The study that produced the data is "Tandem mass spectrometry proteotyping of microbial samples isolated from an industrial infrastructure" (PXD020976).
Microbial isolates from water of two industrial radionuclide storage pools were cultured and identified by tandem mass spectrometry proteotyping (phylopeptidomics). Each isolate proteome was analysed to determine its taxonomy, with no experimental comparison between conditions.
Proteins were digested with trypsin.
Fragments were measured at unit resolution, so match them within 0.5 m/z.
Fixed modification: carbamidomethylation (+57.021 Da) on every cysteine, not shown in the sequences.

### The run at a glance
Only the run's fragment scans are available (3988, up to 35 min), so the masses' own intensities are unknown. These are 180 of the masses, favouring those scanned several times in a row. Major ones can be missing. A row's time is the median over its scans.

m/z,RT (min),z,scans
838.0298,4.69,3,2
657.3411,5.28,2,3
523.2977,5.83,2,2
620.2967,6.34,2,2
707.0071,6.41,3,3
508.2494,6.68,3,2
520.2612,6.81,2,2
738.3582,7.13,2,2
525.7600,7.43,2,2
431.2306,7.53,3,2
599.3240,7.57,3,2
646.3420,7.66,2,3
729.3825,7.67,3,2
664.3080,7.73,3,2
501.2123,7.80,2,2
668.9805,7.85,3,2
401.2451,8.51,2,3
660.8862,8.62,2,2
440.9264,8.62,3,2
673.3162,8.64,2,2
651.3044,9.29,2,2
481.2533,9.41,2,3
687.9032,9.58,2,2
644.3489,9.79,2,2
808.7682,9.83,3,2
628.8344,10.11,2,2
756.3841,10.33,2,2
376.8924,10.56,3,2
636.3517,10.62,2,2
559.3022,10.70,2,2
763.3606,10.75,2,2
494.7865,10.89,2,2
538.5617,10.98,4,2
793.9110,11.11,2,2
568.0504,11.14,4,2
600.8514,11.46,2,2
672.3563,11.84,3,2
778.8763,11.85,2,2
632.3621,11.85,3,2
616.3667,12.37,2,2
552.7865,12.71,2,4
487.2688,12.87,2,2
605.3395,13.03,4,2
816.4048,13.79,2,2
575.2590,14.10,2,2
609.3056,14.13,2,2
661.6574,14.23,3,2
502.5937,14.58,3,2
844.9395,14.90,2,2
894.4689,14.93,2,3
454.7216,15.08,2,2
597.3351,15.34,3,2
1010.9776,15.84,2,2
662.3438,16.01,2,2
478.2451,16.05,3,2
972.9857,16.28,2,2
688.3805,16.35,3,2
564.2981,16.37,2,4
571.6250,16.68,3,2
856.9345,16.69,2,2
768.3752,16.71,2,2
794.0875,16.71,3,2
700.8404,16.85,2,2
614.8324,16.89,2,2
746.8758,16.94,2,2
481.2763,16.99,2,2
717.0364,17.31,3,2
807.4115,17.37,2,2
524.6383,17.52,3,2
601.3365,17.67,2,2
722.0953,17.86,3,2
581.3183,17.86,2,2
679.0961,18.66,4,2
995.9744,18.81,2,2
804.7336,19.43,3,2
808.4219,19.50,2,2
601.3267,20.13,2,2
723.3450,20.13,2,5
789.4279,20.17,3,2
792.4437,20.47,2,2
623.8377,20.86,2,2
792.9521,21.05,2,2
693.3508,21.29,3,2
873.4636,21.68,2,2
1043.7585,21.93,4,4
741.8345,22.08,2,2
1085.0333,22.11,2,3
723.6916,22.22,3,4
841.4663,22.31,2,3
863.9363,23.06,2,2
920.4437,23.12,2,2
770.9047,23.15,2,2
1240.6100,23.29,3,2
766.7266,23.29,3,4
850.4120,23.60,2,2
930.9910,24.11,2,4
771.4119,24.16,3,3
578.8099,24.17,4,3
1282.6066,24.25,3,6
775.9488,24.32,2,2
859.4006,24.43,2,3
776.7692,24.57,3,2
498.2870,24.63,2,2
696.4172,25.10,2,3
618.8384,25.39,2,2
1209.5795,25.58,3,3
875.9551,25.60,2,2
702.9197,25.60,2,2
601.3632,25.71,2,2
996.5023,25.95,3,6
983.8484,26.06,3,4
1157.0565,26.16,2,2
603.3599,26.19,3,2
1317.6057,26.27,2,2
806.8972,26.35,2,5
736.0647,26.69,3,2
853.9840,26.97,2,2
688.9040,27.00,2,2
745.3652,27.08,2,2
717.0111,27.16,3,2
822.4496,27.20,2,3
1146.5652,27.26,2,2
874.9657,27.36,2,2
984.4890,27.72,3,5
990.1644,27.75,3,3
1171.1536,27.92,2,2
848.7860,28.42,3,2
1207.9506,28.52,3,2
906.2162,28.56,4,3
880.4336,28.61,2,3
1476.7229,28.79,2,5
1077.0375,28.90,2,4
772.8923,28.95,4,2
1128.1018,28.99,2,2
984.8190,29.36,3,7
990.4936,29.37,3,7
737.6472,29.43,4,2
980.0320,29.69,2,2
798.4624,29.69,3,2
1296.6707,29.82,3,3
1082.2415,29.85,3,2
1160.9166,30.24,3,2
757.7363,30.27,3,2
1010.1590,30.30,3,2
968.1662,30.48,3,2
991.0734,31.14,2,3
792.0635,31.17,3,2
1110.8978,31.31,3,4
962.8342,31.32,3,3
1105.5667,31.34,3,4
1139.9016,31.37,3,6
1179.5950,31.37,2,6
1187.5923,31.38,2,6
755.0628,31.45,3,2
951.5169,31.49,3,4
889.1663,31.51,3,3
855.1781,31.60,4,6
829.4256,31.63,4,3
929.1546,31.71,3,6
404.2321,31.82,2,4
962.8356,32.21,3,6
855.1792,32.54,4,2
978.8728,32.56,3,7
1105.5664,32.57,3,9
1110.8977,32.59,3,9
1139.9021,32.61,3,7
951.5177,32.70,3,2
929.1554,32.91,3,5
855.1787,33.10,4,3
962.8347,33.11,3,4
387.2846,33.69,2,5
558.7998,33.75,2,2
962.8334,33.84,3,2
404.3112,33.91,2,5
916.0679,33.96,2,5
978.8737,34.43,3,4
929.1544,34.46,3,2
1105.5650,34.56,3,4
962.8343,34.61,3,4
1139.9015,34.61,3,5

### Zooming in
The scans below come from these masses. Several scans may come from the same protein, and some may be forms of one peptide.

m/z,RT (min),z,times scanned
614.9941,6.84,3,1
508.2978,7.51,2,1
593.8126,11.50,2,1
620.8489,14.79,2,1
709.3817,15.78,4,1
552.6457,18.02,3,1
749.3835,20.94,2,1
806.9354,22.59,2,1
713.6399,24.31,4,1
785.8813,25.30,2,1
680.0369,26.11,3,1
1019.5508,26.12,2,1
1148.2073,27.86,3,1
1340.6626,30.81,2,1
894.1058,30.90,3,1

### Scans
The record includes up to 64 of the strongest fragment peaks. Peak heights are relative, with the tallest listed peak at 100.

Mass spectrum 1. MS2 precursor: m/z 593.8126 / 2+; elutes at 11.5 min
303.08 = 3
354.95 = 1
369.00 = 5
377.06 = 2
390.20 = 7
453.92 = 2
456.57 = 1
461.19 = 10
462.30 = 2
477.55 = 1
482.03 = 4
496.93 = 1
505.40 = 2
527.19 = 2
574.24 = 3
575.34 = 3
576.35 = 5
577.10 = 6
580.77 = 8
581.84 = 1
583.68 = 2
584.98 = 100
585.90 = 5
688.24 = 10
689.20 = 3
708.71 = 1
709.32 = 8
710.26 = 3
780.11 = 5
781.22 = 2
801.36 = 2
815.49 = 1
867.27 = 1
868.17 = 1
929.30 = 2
Ion assignments: 303.08: y3 | 390.20: y4 | 461.19: y5 | 574.24: y6 | 688.24: y7 | 801.36: y8 | 929.30: y9 | 369.00: b3-NH3 | 482.03: b4-NH3 | 709.32: b6-NH3 | 584.98: precursor-H2O^2+ | 462.30: y5 isotope | 689.20: y7 isotope | 710.26: b6-NH3 isotope
Suggested sequence: QEQINLASGAR
Assignment confidence: confident
Protein: Protein QmcA (qmcA, A0ABN9I2W1, Ralstonia pickettii)

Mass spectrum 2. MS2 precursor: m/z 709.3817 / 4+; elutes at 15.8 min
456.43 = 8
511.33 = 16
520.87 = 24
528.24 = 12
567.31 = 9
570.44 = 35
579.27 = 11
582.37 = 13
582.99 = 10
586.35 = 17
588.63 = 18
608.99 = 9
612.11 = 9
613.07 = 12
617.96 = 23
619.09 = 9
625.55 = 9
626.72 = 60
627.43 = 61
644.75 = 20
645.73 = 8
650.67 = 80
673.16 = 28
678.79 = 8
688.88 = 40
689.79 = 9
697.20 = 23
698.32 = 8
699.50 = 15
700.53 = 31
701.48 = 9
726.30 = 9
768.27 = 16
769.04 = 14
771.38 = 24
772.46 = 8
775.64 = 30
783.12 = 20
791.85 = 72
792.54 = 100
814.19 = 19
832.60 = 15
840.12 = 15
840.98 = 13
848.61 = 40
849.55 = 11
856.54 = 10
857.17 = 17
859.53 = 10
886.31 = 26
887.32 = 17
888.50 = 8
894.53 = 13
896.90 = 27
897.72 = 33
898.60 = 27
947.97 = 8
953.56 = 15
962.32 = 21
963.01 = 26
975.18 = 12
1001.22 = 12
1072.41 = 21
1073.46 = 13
Ion assignments: no ion series assigned
Suggested sequence: no peptide assigned

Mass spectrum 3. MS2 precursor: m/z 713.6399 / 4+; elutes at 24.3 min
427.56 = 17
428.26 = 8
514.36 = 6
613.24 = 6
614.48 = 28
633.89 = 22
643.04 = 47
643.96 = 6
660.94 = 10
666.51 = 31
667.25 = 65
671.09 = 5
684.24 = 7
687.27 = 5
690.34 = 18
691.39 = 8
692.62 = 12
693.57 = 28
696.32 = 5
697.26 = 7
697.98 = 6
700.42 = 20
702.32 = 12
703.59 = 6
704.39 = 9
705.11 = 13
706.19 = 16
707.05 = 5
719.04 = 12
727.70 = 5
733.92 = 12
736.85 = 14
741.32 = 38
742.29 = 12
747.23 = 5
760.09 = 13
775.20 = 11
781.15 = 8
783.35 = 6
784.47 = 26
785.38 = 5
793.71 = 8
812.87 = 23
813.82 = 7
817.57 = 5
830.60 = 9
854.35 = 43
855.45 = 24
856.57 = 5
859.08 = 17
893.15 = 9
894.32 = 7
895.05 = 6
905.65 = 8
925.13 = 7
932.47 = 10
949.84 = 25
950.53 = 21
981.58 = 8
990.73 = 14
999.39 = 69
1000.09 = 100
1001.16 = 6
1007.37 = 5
Ion assignments: 614.48: y10^2+ | 643.04: y11^2+ | 693.57: y12^2+ | 736.85: y13^2+ | 859.08: y15^2+ | 999.39: y18^2+ | 613.24: b5 | 684.24: b6 | 741.32: b7 | 854.35: b8 | 427.56: b8^2+ | 633.89: b12^2+ | 690.34: b13^2+ | 733.92: b14^2+ | 812.87: b16^2+ | 784.47: b15^2+ or y14-H2O^2+ | 742.29: b7 isotope | 855.45: b8 isotope
Suggested sequence: RVEEVAGIPIAMISTGPDRDETILLR
Assignment confidence: confident
Protein: Adenylosuccinate synthetase (purA, A0ABM9IMY2, Ralstonia pickettii)

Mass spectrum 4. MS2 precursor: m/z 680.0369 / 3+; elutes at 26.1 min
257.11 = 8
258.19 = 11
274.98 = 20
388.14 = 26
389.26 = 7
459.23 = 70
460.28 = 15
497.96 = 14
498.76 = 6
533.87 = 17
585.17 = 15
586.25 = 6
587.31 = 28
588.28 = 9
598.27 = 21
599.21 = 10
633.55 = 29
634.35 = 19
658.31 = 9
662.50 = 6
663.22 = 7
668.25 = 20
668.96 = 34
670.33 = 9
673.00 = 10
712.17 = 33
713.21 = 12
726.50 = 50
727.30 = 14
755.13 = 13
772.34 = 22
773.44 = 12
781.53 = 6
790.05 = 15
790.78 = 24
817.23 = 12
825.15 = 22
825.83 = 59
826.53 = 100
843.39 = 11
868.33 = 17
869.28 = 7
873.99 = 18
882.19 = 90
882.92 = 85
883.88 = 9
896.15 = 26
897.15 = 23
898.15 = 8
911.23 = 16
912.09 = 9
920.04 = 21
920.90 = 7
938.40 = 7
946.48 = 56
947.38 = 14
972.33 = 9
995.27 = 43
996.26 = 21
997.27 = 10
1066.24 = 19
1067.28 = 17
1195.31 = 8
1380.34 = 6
Ion assignments: 274.98: y2 | 388.14: y3 | 459.23: y4 | 587.31: y5 | 658.31: y6 | 772.34: y7 | 843.39: y8 | 972.33: y9 | 920.04: y19^2+ | 712.17: b8 | 896.15: b10 | 995.27: b11 | 497.96: b11^2+ | 1066.24: b12 | 533.87: b12^2+ | 1195.31: b13 | 633.55: b14^2+ | 1380.34: b15 | 726.50: b16^2+ | 825.83: b18^2+ | 882.19: b19^2+ | 946.48: b20^2+ | 598.27: b13^2+ or y12-H2O^2+ | 825.15: b9 or y8-H2O | 389.26: y3 isotope | 460.28: y4 isotope | 588.28: y5 isotope | 713.21: b8 isotope | 773.44: y7 isotope | 996.26: b11 isotope
Suggested sequence: AQGEAAAILAVAEANAQAIQK
Assignment confidence: confident
Protein: Protein QmcA (qmcA, A0ABN9I2W1, Ralstonia pickettii)

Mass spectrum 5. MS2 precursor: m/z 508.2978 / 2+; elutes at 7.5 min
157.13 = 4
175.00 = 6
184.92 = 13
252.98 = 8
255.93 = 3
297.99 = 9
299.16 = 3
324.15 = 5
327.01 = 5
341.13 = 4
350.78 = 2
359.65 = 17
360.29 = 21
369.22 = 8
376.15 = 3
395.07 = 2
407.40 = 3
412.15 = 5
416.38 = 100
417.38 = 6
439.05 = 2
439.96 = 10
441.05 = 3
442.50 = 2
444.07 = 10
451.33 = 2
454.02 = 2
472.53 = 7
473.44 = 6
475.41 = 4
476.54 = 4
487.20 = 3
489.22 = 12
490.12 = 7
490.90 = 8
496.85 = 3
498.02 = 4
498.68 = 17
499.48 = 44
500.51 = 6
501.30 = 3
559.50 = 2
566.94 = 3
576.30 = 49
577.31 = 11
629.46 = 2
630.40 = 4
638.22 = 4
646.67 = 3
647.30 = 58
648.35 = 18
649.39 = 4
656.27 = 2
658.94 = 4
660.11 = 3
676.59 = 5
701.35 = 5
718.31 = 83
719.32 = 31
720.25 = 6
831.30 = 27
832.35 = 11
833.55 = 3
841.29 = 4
Ion assignments: 175.00: y1 | 360.29: y3 | 489.22: y4 | 576.30: y5 | 647.30: y6 | 718.31: y7 | 359.65: y7^2+ | 831.30: y8 | 416.38: y8^2+ | 184.92: b2 | 297.99: b3 | 369.22: b4 | 656.27: b7 | 841.29: b9 | 701.35: y7-NH3 | 638.22: b7-H2O | 341.13: a4 | 499.48: precursor-H2O^2+ | 577.31: y5 isotope | 648.35: y6 isotope | 719.32: y7 isotope | 832.35: y8 isotope
Suggested sequence: ALIAASEGKR
Assignment confidence: confident
Protein: Protein QmcA (qmcA, A0ABN9I2W1, Ralstonia pickettii)

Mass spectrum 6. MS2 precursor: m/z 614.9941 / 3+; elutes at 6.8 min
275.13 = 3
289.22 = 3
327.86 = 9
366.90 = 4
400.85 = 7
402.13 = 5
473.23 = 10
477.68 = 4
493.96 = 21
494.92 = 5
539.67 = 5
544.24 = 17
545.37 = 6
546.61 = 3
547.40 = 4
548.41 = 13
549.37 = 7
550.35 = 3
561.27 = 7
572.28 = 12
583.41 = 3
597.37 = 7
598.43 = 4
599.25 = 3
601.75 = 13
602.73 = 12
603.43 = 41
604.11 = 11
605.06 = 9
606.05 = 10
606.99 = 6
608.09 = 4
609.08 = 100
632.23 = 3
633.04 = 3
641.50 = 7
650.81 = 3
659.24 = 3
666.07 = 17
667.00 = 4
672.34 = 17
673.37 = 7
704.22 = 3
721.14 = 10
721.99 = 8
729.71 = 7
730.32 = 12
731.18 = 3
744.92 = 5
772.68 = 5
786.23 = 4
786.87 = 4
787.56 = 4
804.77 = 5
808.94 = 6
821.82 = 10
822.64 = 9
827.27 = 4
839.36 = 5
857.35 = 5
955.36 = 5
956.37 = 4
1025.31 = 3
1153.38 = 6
Ion assignments: 289.22: y2 | 402.13: y3 | 473.23: y4 | 544.24: y5 | 672.34: y6 | 493.96: y9^2+ | 601.75: y11^2+ | 666.07: y12^2+ | 730.32: y13^2+ | 821.82: y15^2+ | 548.41: y15^3+ | 572.28: y16^3+ | 721.14: b14^2+ or y13-H2O^2+ | 609.08: precursor-H2O^3+ | 545.37: y5 isotope | 673.37: y6 isotope
Suggested sequence: EAAIQKSEGEKQAAINR
Assignment confidence: confident
Protein: Protein QmcA (qmcA, A0ABN9I2W1, Ralstonia pickettii)

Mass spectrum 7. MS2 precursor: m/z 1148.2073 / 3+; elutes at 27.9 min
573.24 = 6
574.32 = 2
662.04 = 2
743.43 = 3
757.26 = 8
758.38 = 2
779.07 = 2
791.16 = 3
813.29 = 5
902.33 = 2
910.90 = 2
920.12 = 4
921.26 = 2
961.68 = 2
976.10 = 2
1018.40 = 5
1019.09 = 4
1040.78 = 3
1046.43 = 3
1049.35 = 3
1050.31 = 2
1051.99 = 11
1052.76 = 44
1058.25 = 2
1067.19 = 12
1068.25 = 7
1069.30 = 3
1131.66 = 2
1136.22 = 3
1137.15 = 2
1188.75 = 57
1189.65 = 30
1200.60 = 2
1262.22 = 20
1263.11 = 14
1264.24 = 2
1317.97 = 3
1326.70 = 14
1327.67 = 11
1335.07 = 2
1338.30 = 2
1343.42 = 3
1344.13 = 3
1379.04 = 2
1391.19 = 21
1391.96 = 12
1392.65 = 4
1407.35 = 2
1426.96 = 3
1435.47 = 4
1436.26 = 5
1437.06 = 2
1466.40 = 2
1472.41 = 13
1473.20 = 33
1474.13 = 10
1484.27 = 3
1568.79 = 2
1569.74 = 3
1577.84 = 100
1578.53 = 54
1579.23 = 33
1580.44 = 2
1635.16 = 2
Ion assignments: 573.24: y5 | 757.26: y7 | 743.43: y13^2+ | 961.68: y17^2+ | 1018.40: y18^2+ | 1188.75: y21^2+ | 1262.22: y22^2+ | 1326.70: y23^2+ | 1391.19: y24^2+ | 1472.41: y25^2+ | 1577.84: y27^2+ | 1051.99: y27^3+ | 791.16: b6 | 920.12: b7 | 1067.19: b8 | 1343.42: b22^2+ | 1379.04: b23^2+ | 1435.47: b24^2+ | 1484.27: b25^2+ | 1049.35: b8-H2O | 574.32: y5 isotope | 758.38: y7 isotope | 921.26: b7 isotope | 1050.31: b8-H2O isotope | 1068.25: b8 isotope
Suggested sequence: CQPIYEEFPGWNTSTFGLKEWDALPETAR
Assignment confidence: confident
Protein: Adenylosuccinate synthetase (purA, A0ABM9IMY2, Ralstonia pickettii)

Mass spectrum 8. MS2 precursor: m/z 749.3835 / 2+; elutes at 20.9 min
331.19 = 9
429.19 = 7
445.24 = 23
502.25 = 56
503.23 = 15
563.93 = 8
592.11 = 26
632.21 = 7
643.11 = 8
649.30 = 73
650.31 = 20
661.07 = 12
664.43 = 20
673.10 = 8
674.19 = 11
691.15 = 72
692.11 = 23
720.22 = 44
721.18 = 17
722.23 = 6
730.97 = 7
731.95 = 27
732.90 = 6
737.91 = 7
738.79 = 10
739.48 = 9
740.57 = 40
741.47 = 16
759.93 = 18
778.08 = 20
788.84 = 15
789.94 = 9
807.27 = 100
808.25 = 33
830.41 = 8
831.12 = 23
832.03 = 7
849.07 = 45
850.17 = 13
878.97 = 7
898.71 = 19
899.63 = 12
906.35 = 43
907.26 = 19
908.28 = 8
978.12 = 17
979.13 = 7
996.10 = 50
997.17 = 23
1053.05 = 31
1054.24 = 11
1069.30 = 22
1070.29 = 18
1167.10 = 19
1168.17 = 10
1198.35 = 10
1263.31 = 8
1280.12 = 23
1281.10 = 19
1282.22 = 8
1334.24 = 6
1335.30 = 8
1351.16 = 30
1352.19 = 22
Ion assignments: 331.19: y3 | 445.24: y4 | 502.25: y5 | 649.30: y6 | 720.22: y7 | 807.27: y8 | 906.35: y9 | 1069.30: y10 | 1198.35: y11 | 664.43: y12^2+ | 429.19: b4 | 592.11: b5 | 691.15: b6 | 778.08: b7 | 849.07: b8 | 996.10: b9 | 632.21: y6-NH3 | 673.10: b6-H2O | 831.12: b8-H2O | 1263.31: b12-NH3 | 740.57: precursor-H2O^2+ | 503.23: y5 isotope | 650.31: y6 isotope | 692.11: b6 isotope | 721.18: y7 isotope | 808.25: y8 isotope | 832.03: b8-H2O isotope | 850.17: b8 isotope | 907.26: y9 isotope | 997.17: b9 isotope | 1070.29: y10 isotope
Suggested sequence: VAEEYVSAFGNLAK
Assignment confidence: confident
Protein: Protein QmcA (qmcA, A0ABN9I2W1, Ralstonia pickettii)

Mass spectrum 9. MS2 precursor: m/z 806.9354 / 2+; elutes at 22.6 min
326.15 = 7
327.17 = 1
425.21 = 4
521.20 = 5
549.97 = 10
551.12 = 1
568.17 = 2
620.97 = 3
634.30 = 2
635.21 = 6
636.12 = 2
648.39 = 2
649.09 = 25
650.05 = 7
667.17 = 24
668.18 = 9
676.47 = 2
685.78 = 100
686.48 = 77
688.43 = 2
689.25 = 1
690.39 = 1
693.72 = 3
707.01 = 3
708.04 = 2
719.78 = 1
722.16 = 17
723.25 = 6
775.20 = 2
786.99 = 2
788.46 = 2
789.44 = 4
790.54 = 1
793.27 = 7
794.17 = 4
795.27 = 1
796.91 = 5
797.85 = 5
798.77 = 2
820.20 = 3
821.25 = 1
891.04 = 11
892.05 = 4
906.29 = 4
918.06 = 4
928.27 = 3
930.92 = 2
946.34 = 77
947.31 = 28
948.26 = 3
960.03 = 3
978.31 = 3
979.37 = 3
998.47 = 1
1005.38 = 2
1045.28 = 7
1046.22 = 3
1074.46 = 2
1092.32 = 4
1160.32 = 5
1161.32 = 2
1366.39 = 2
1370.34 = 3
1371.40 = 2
Ion assignments: 521.20: y4 | 634.30: y5 | 946.34: y8 | 1045.28: y9 | 1160.32: y10 | 685.78: y12^2+ | 667.17: b6 | 1092.32: b10 | 928.27: y8-H2O | 549.97: b5-H2O | 649.09: b6-H2O | 1074.46: b10-H2O | 551.12: b5-H2O isotope | 650.05: b6-H2O isotope | 668.18: b6 isotope | 947.31: y8 isotope | 1046.22: y9 isotope | 1161.32: y10 isotope
Suggested sequence: EIPLDVPSQICITK
Assignment confidence: confident
Protein: Protein QmcA (qmcA, A0ABN9I2W1, Ralstonia pickettii)

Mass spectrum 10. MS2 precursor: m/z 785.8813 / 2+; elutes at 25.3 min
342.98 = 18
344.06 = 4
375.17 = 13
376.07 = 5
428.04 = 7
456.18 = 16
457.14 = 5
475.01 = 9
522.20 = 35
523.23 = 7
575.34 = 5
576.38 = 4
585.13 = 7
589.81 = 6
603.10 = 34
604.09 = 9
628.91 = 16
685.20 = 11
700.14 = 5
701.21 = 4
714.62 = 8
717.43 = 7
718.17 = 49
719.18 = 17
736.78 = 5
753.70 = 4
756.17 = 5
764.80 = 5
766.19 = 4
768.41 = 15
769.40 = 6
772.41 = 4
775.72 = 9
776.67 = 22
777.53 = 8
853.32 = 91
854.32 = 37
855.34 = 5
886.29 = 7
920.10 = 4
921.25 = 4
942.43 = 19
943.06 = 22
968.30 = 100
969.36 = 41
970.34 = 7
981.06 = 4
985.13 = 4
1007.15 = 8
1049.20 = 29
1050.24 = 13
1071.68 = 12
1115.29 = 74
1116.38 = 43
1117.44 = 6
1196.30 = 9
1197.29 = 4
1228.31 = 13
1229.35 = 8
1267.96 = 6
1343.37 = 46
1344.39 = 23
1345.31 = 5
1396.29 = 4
Ion assignments: 375.17: y3 | 522.20: y4 | 685.20: y5 | 756.17: y6 | 853.32: y7 | 968.30: y8 | 1115.29: y9 | 1228.31: y10 | 1343.37: y11 | 342.98: b3 | 456.18: b4 | 603.10: b5 | 718.17: b6 | 886.29: b8 | 1049.20: b9 | 1196.30: b10 | 1396.29: b12 | 585.13: b5-H2O | 700.14: b6-H2O | 428.04: a4 | 575.34: a5 | 776.67: precursor-H2O^2+ | 457.14: b4 isotope | 523.23: y4 isotope | 604.09: b5 isotope | 719.18: b6 isotope | 854.32: y7 isotope | 969.36: y8 isotope | 1050.24: b9 isotope | 1116.38: y9 isotope | 1197.29: b10 isotope | 1229.35: y10 isotope | 1344.39: y11 isotope
Suggested sequence: VQDLFDPAYFAER
Assignment confidence: confident
Protein: Adenylosuccinate synthetase (purA, A0ABM9IMY2, Ralstonia pickettii)

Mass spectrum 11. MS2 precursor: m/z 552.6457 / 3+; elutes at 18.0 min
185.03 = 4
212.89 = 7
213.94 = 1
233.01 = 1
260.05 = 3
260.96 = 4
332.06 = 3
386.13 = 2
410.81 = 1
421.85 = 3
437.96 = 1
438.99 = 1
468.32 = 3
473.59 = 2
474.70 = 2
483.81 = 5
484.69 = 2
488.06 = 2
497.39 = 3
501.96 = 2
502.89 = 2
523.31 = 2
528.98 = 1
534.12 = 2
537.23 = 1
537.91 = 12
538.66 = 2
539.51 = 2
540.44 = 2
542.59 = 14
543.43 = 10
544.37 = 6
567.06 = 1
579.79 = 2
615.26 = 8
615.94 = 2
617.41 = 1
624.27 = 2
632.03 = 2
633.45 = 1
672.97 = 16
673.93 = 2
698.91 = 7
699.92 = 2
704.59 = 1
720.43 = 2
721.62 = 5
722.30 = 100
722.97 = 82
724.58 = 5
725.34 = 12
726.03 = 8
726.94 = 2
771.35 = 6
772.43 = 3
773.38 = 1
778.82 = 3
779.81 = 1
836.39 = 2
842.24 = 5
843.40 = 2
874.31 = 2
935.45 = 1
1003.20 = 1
Ion assignments: 260.05: y2 | 523.31: y9^2+ | 579.79: y10^2+ | 615.26: y11^2+ | 672.97: y12^2+ | 722.30: y13^2+ | 698.91: b13^2+ | 185.03: a2
Suggested sequence: VIVDALEDVKAQDIK
Assignment confidence: confident
Protein: Ribosomal silencing factor RsfS (rsfS, A0A2N4TN89, Ralstonia pickettii)

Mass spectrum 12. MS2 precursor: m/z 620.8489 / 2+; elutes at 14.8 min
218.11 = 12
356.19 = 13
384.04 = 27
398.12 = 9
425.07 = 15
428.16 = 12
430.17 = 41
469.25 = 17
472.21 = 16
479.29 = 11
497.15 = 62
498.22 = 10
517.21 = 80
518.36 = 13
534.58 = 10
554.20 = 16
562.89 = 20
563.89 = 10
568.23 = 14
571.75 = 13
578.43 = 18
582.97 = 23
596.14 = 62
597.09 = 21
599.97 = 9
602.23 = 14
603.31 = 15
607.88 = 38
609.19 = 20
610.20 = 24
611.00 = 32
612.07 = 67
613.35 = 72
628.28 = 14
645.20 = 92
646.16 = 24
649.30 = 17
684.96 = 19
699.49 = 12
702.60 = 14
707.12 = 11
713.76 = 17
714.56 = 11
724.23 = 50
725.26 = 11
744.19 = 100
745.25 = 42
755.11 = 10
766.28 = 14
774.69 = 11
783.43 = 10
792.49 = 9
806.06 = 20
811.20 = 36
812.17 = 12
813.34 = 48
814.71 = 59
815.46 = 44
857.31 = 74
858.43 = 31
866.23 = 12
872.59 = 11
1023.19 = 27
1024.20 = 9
Ion assignments: 218.11: y2 | 430.17: y4 | 517.21: y5 | 645.20: y6 | 744.19: y7 | 857.31: y8 | 384.04: b5 | 497.15: b6 | 596.14: b7 | 724.23: b8 | 811.20: b9 | 568.23: a7 | 498.22: b6 isotope | 518.36: y5 isotope | 597.09: b7 isotope | 646.16: y6 isotope | 725.26: b8 isotope | 745.25: y7 isotope | 812.17: b9 isotope | 858.43: y8 isotope
Suggested sequence: VGGGLLVQSPDAK
Assignment confidence: confident
Protein: Bifunctional purine biosynthesis protein PurH (purH, A0A9Q3LPC6, Ralstonia pickettii)

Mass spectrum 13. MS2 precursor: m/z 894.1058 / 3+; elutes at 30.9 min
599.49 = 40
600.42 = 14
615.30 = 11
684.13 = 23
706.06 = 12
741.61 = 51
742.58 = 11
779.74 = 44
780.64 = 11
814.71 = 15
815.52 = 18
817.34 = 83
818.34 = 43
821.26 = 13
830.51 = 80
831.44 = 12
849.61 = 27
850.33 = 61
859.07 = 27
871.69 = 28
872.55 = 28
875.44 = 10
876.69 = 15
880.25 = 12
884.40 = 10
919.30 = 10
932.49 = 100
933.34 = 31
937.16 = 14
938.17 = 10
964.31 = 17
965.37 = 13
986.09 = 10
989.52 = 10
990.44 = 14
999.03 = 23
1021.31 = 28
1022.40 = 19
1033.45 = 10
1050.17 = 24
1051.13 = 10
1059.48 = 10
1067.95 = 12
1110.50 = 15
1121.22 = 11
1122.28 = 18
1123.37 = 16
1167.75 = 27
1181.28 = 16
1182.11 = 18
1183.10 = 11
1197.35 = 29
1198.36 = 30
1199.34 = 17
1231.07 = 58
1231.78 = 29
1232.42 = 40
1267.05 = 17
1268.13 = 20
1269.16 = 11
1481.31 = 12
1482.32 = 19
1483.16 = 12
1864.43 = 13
Ion assignments: 817.34: y7 | 964.31: y8 | 1021.31: y9 | 1122.28: y10 | 850.33: y15^2+ | 999.03: y18^2+ | 684.13: b7 | 880.25: b9 | 1110.50: b11 | 779.74: b15^2+ | 830.51: b16^2+ | 859.07: b17^2+ | 932.49: b18^2+ | 1167.75: b22^2+ | 821.26: b16-H2O^2+ | 818.34: y7 isotope | 965.37: y8 isotope | 1022.40: y9 isotope
Suggested sequence: LLAESGLPVTEVADYTGFPEMLDGR
Assignment confidence: fairly confident
Protein: Bifunctional purine biosynthesis protein PurH (purH, A0A9Q3LPC6, Ralstonia pickettii)

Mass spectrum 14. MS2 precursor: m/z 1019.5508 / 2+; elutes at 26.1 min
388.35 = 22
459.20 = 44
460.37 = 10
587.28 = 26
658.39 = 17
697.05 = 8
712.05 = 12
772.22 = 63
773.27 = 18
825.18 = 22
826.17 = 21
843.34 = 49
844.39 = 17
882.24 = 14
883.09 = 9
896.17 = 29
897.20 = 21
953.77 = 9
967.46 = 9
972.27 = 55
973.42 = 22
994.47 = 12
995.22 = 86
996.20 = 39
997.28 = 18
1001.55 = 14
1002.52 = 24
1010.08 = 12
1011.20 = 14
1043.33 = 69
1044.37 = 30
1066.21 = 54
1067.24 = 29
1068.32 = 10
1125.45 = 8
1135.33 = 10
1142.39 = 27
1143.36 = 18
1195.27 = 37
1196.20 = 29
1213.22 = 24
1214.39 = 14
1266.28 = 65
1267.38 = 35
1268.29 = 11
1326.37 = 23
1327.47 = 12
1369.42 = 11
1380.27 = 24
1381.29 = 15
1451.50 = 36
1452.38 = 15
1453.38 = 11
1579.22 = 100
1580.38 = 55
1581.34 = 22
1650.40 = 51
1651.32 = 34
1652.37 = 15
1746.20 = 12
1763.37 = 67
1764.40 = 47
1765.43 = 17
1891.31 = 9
Same neutral mass as scan 4, at another charge and at about the same time. Recurring here: scan 4's b13, b15, y4, y5, y6, y7, y8 and y9.
Ion assignments: 459.20: y4 | 587.28: y5 | 658.39: y6 | 772.22: y7 | 843.34: y8 | 972.27: y9 | 1043.33: y10 | 1142.39: y11 | 1213.22: y12 | 1326.37: y13 | 712.05: b8 | 825.18: b9 | 896.17: b10 | 995.22: b11 | 1066.21: b12 | 1195.27: b13 | 1266.28: b14 | 1380.27: b15 | 1451.50: b16 | 1650.40: b18 | 1125.45: y11-NH3 | 460.37: y4 isotope | 773.27: y7 isotope | 844.39: y8 isotope | 897.20: b10 isotope | 973.42: y9 isotope | 996.20: b11 isotope | 1044.37: y10 isotope | 1067.24: b12 isotope | 1143.36: y11 isotope | 1196.20: b13 isotope | 1214.39: y12 isotope | 1267.38: b14 isotope | 1327.47: y13 isotope | 1381.29: b15 isotope | 1452.38: b16 isotope | 1651.32: b18 isotope
Suggested sequence: AQGEAAAILAVAEANAQAIQK
Assignment confidence: confident
Protein: Protein QmcA (qmcA, A0ABN9I2W1, Ralstonia pickettii)

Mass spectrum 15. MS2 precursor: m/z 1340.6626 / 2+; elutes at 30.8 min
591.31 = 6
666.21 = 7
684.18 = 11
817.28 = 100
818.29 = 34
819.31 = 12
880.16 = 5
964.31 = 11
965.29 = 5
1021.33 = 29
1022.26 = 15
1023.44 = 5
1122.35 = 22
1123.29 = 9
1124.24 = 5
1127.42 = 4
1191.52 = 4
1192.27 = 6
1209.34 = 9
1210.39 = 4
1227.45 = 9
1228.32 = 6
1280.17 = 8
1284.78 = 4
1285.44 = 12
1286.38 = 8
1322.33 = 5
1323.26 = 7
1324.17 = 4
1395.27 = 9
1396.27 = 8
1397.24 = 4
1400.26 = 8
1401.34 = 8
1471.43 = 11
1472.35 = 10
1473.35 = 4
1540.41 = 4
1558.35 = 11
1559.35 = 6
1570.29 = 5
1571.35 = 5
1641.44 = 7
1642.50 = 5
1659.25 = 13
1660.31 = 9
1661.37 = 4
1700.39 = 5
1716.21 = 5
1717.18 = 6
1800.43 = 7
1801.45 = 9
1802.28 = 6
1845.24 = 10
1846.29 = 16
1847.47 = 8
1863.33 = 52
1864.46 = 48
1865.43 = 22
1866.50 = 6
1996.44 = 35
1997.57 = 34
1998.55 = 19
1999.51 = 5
Same neutral mass as scan 13, in a different charge state and at about the same time. Shared peaks include scan 13's b7, y7, y8, y9 and y10.
Ion assignments: 817.28: y7 | 964.31: y8 | 1021.33: y9 | 1122.35: y10 | 1285.44: y11 | 1471.43: y13 | 1127.42: y21^2+ | 1227.45: y23^2+ | 684.18: b7 | 1209.34: b12 | 666.21: b7-H2O | 1191.52: b12-H2O | 818.29: y7 isotope | 965.29: y8 isotope | 1022.26: y9 isotope | 1123.29: y10 isotope | 1210.39: b12 isotope | 1286.38: y11 isotope | 1472.35: y13 isotope
Suggested sequence: LLAESGLPVTEVADYTGFPEMLDGR
Assignment confidence: confident
Protein: Bifunctional purine biosynthesis protein PurH (purH, A0A9Q3LPC6, Ralstonia pickettii)

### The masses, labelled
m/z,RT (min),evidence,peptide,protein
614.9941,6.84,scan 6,EAAIQKSEGEKQAAINR,qmcA
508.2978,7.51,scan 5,ALIAASEGKR,qmcA
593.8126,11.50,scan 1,QEQINLASGAR,qmcA
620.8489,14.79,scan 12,VGGGLLVQSPDAK,purH
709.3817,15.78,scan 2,unlabelled,-
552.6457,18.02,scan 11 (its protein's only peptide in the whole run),VIVDALEDVKAQDIK,rsfS (rests on one peptide)
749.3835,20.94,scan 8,VAEEYVSAFGNLAK,qmcA
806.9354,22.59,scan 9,EIPLDVPSQICITK,qmcA
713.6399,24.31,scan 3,RVEEVAGIPIAMISTGPDRDETILLR,purA
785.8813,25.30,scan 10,VQDLFDPAYFAER,purA
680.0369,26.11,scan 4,AQGEAAAILAVAEANAQAIQK,qmcA
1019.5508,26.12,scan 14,AQGEAAAILAVAEANAQAIQK,qmcA
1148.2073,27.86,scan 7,CQPIYEEFPGWNTSTFGLKEWDALPETAR,purA
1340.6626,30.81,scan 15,LLAESGLPVTEVADYTGFPEMLDGR,purH
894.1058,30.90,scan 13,LLAESGLPVTEVADYTGFPEMLDGR,purH

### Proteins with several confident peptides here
- Scans 1, 4, 5, 6, 8, 9 and 14: 6 peptides of Protein QmcA (qmcA, A0ABN9I2W1, Ralstonia pickettii). These scans cover residues 66-79, 187-245 and 263-276 of its 309 residues.
- Scans 3, 7 and 10: 3 peptides of Adenylosuccinate synthetase (purA, A0ABM9IMY2, Ralstonia pickettii). These scans cover residues 156-168, 383-411 and 416-441 of its 446 residues.
- Scans 12, 13 and 15: 2 peptides of Bifunctional purine biosynthesis protein PurH (purH, A0A9Q3LPC6, Ralstonia pickettii). These scans cover residues 38-62 and 381-393 of its 528 residues.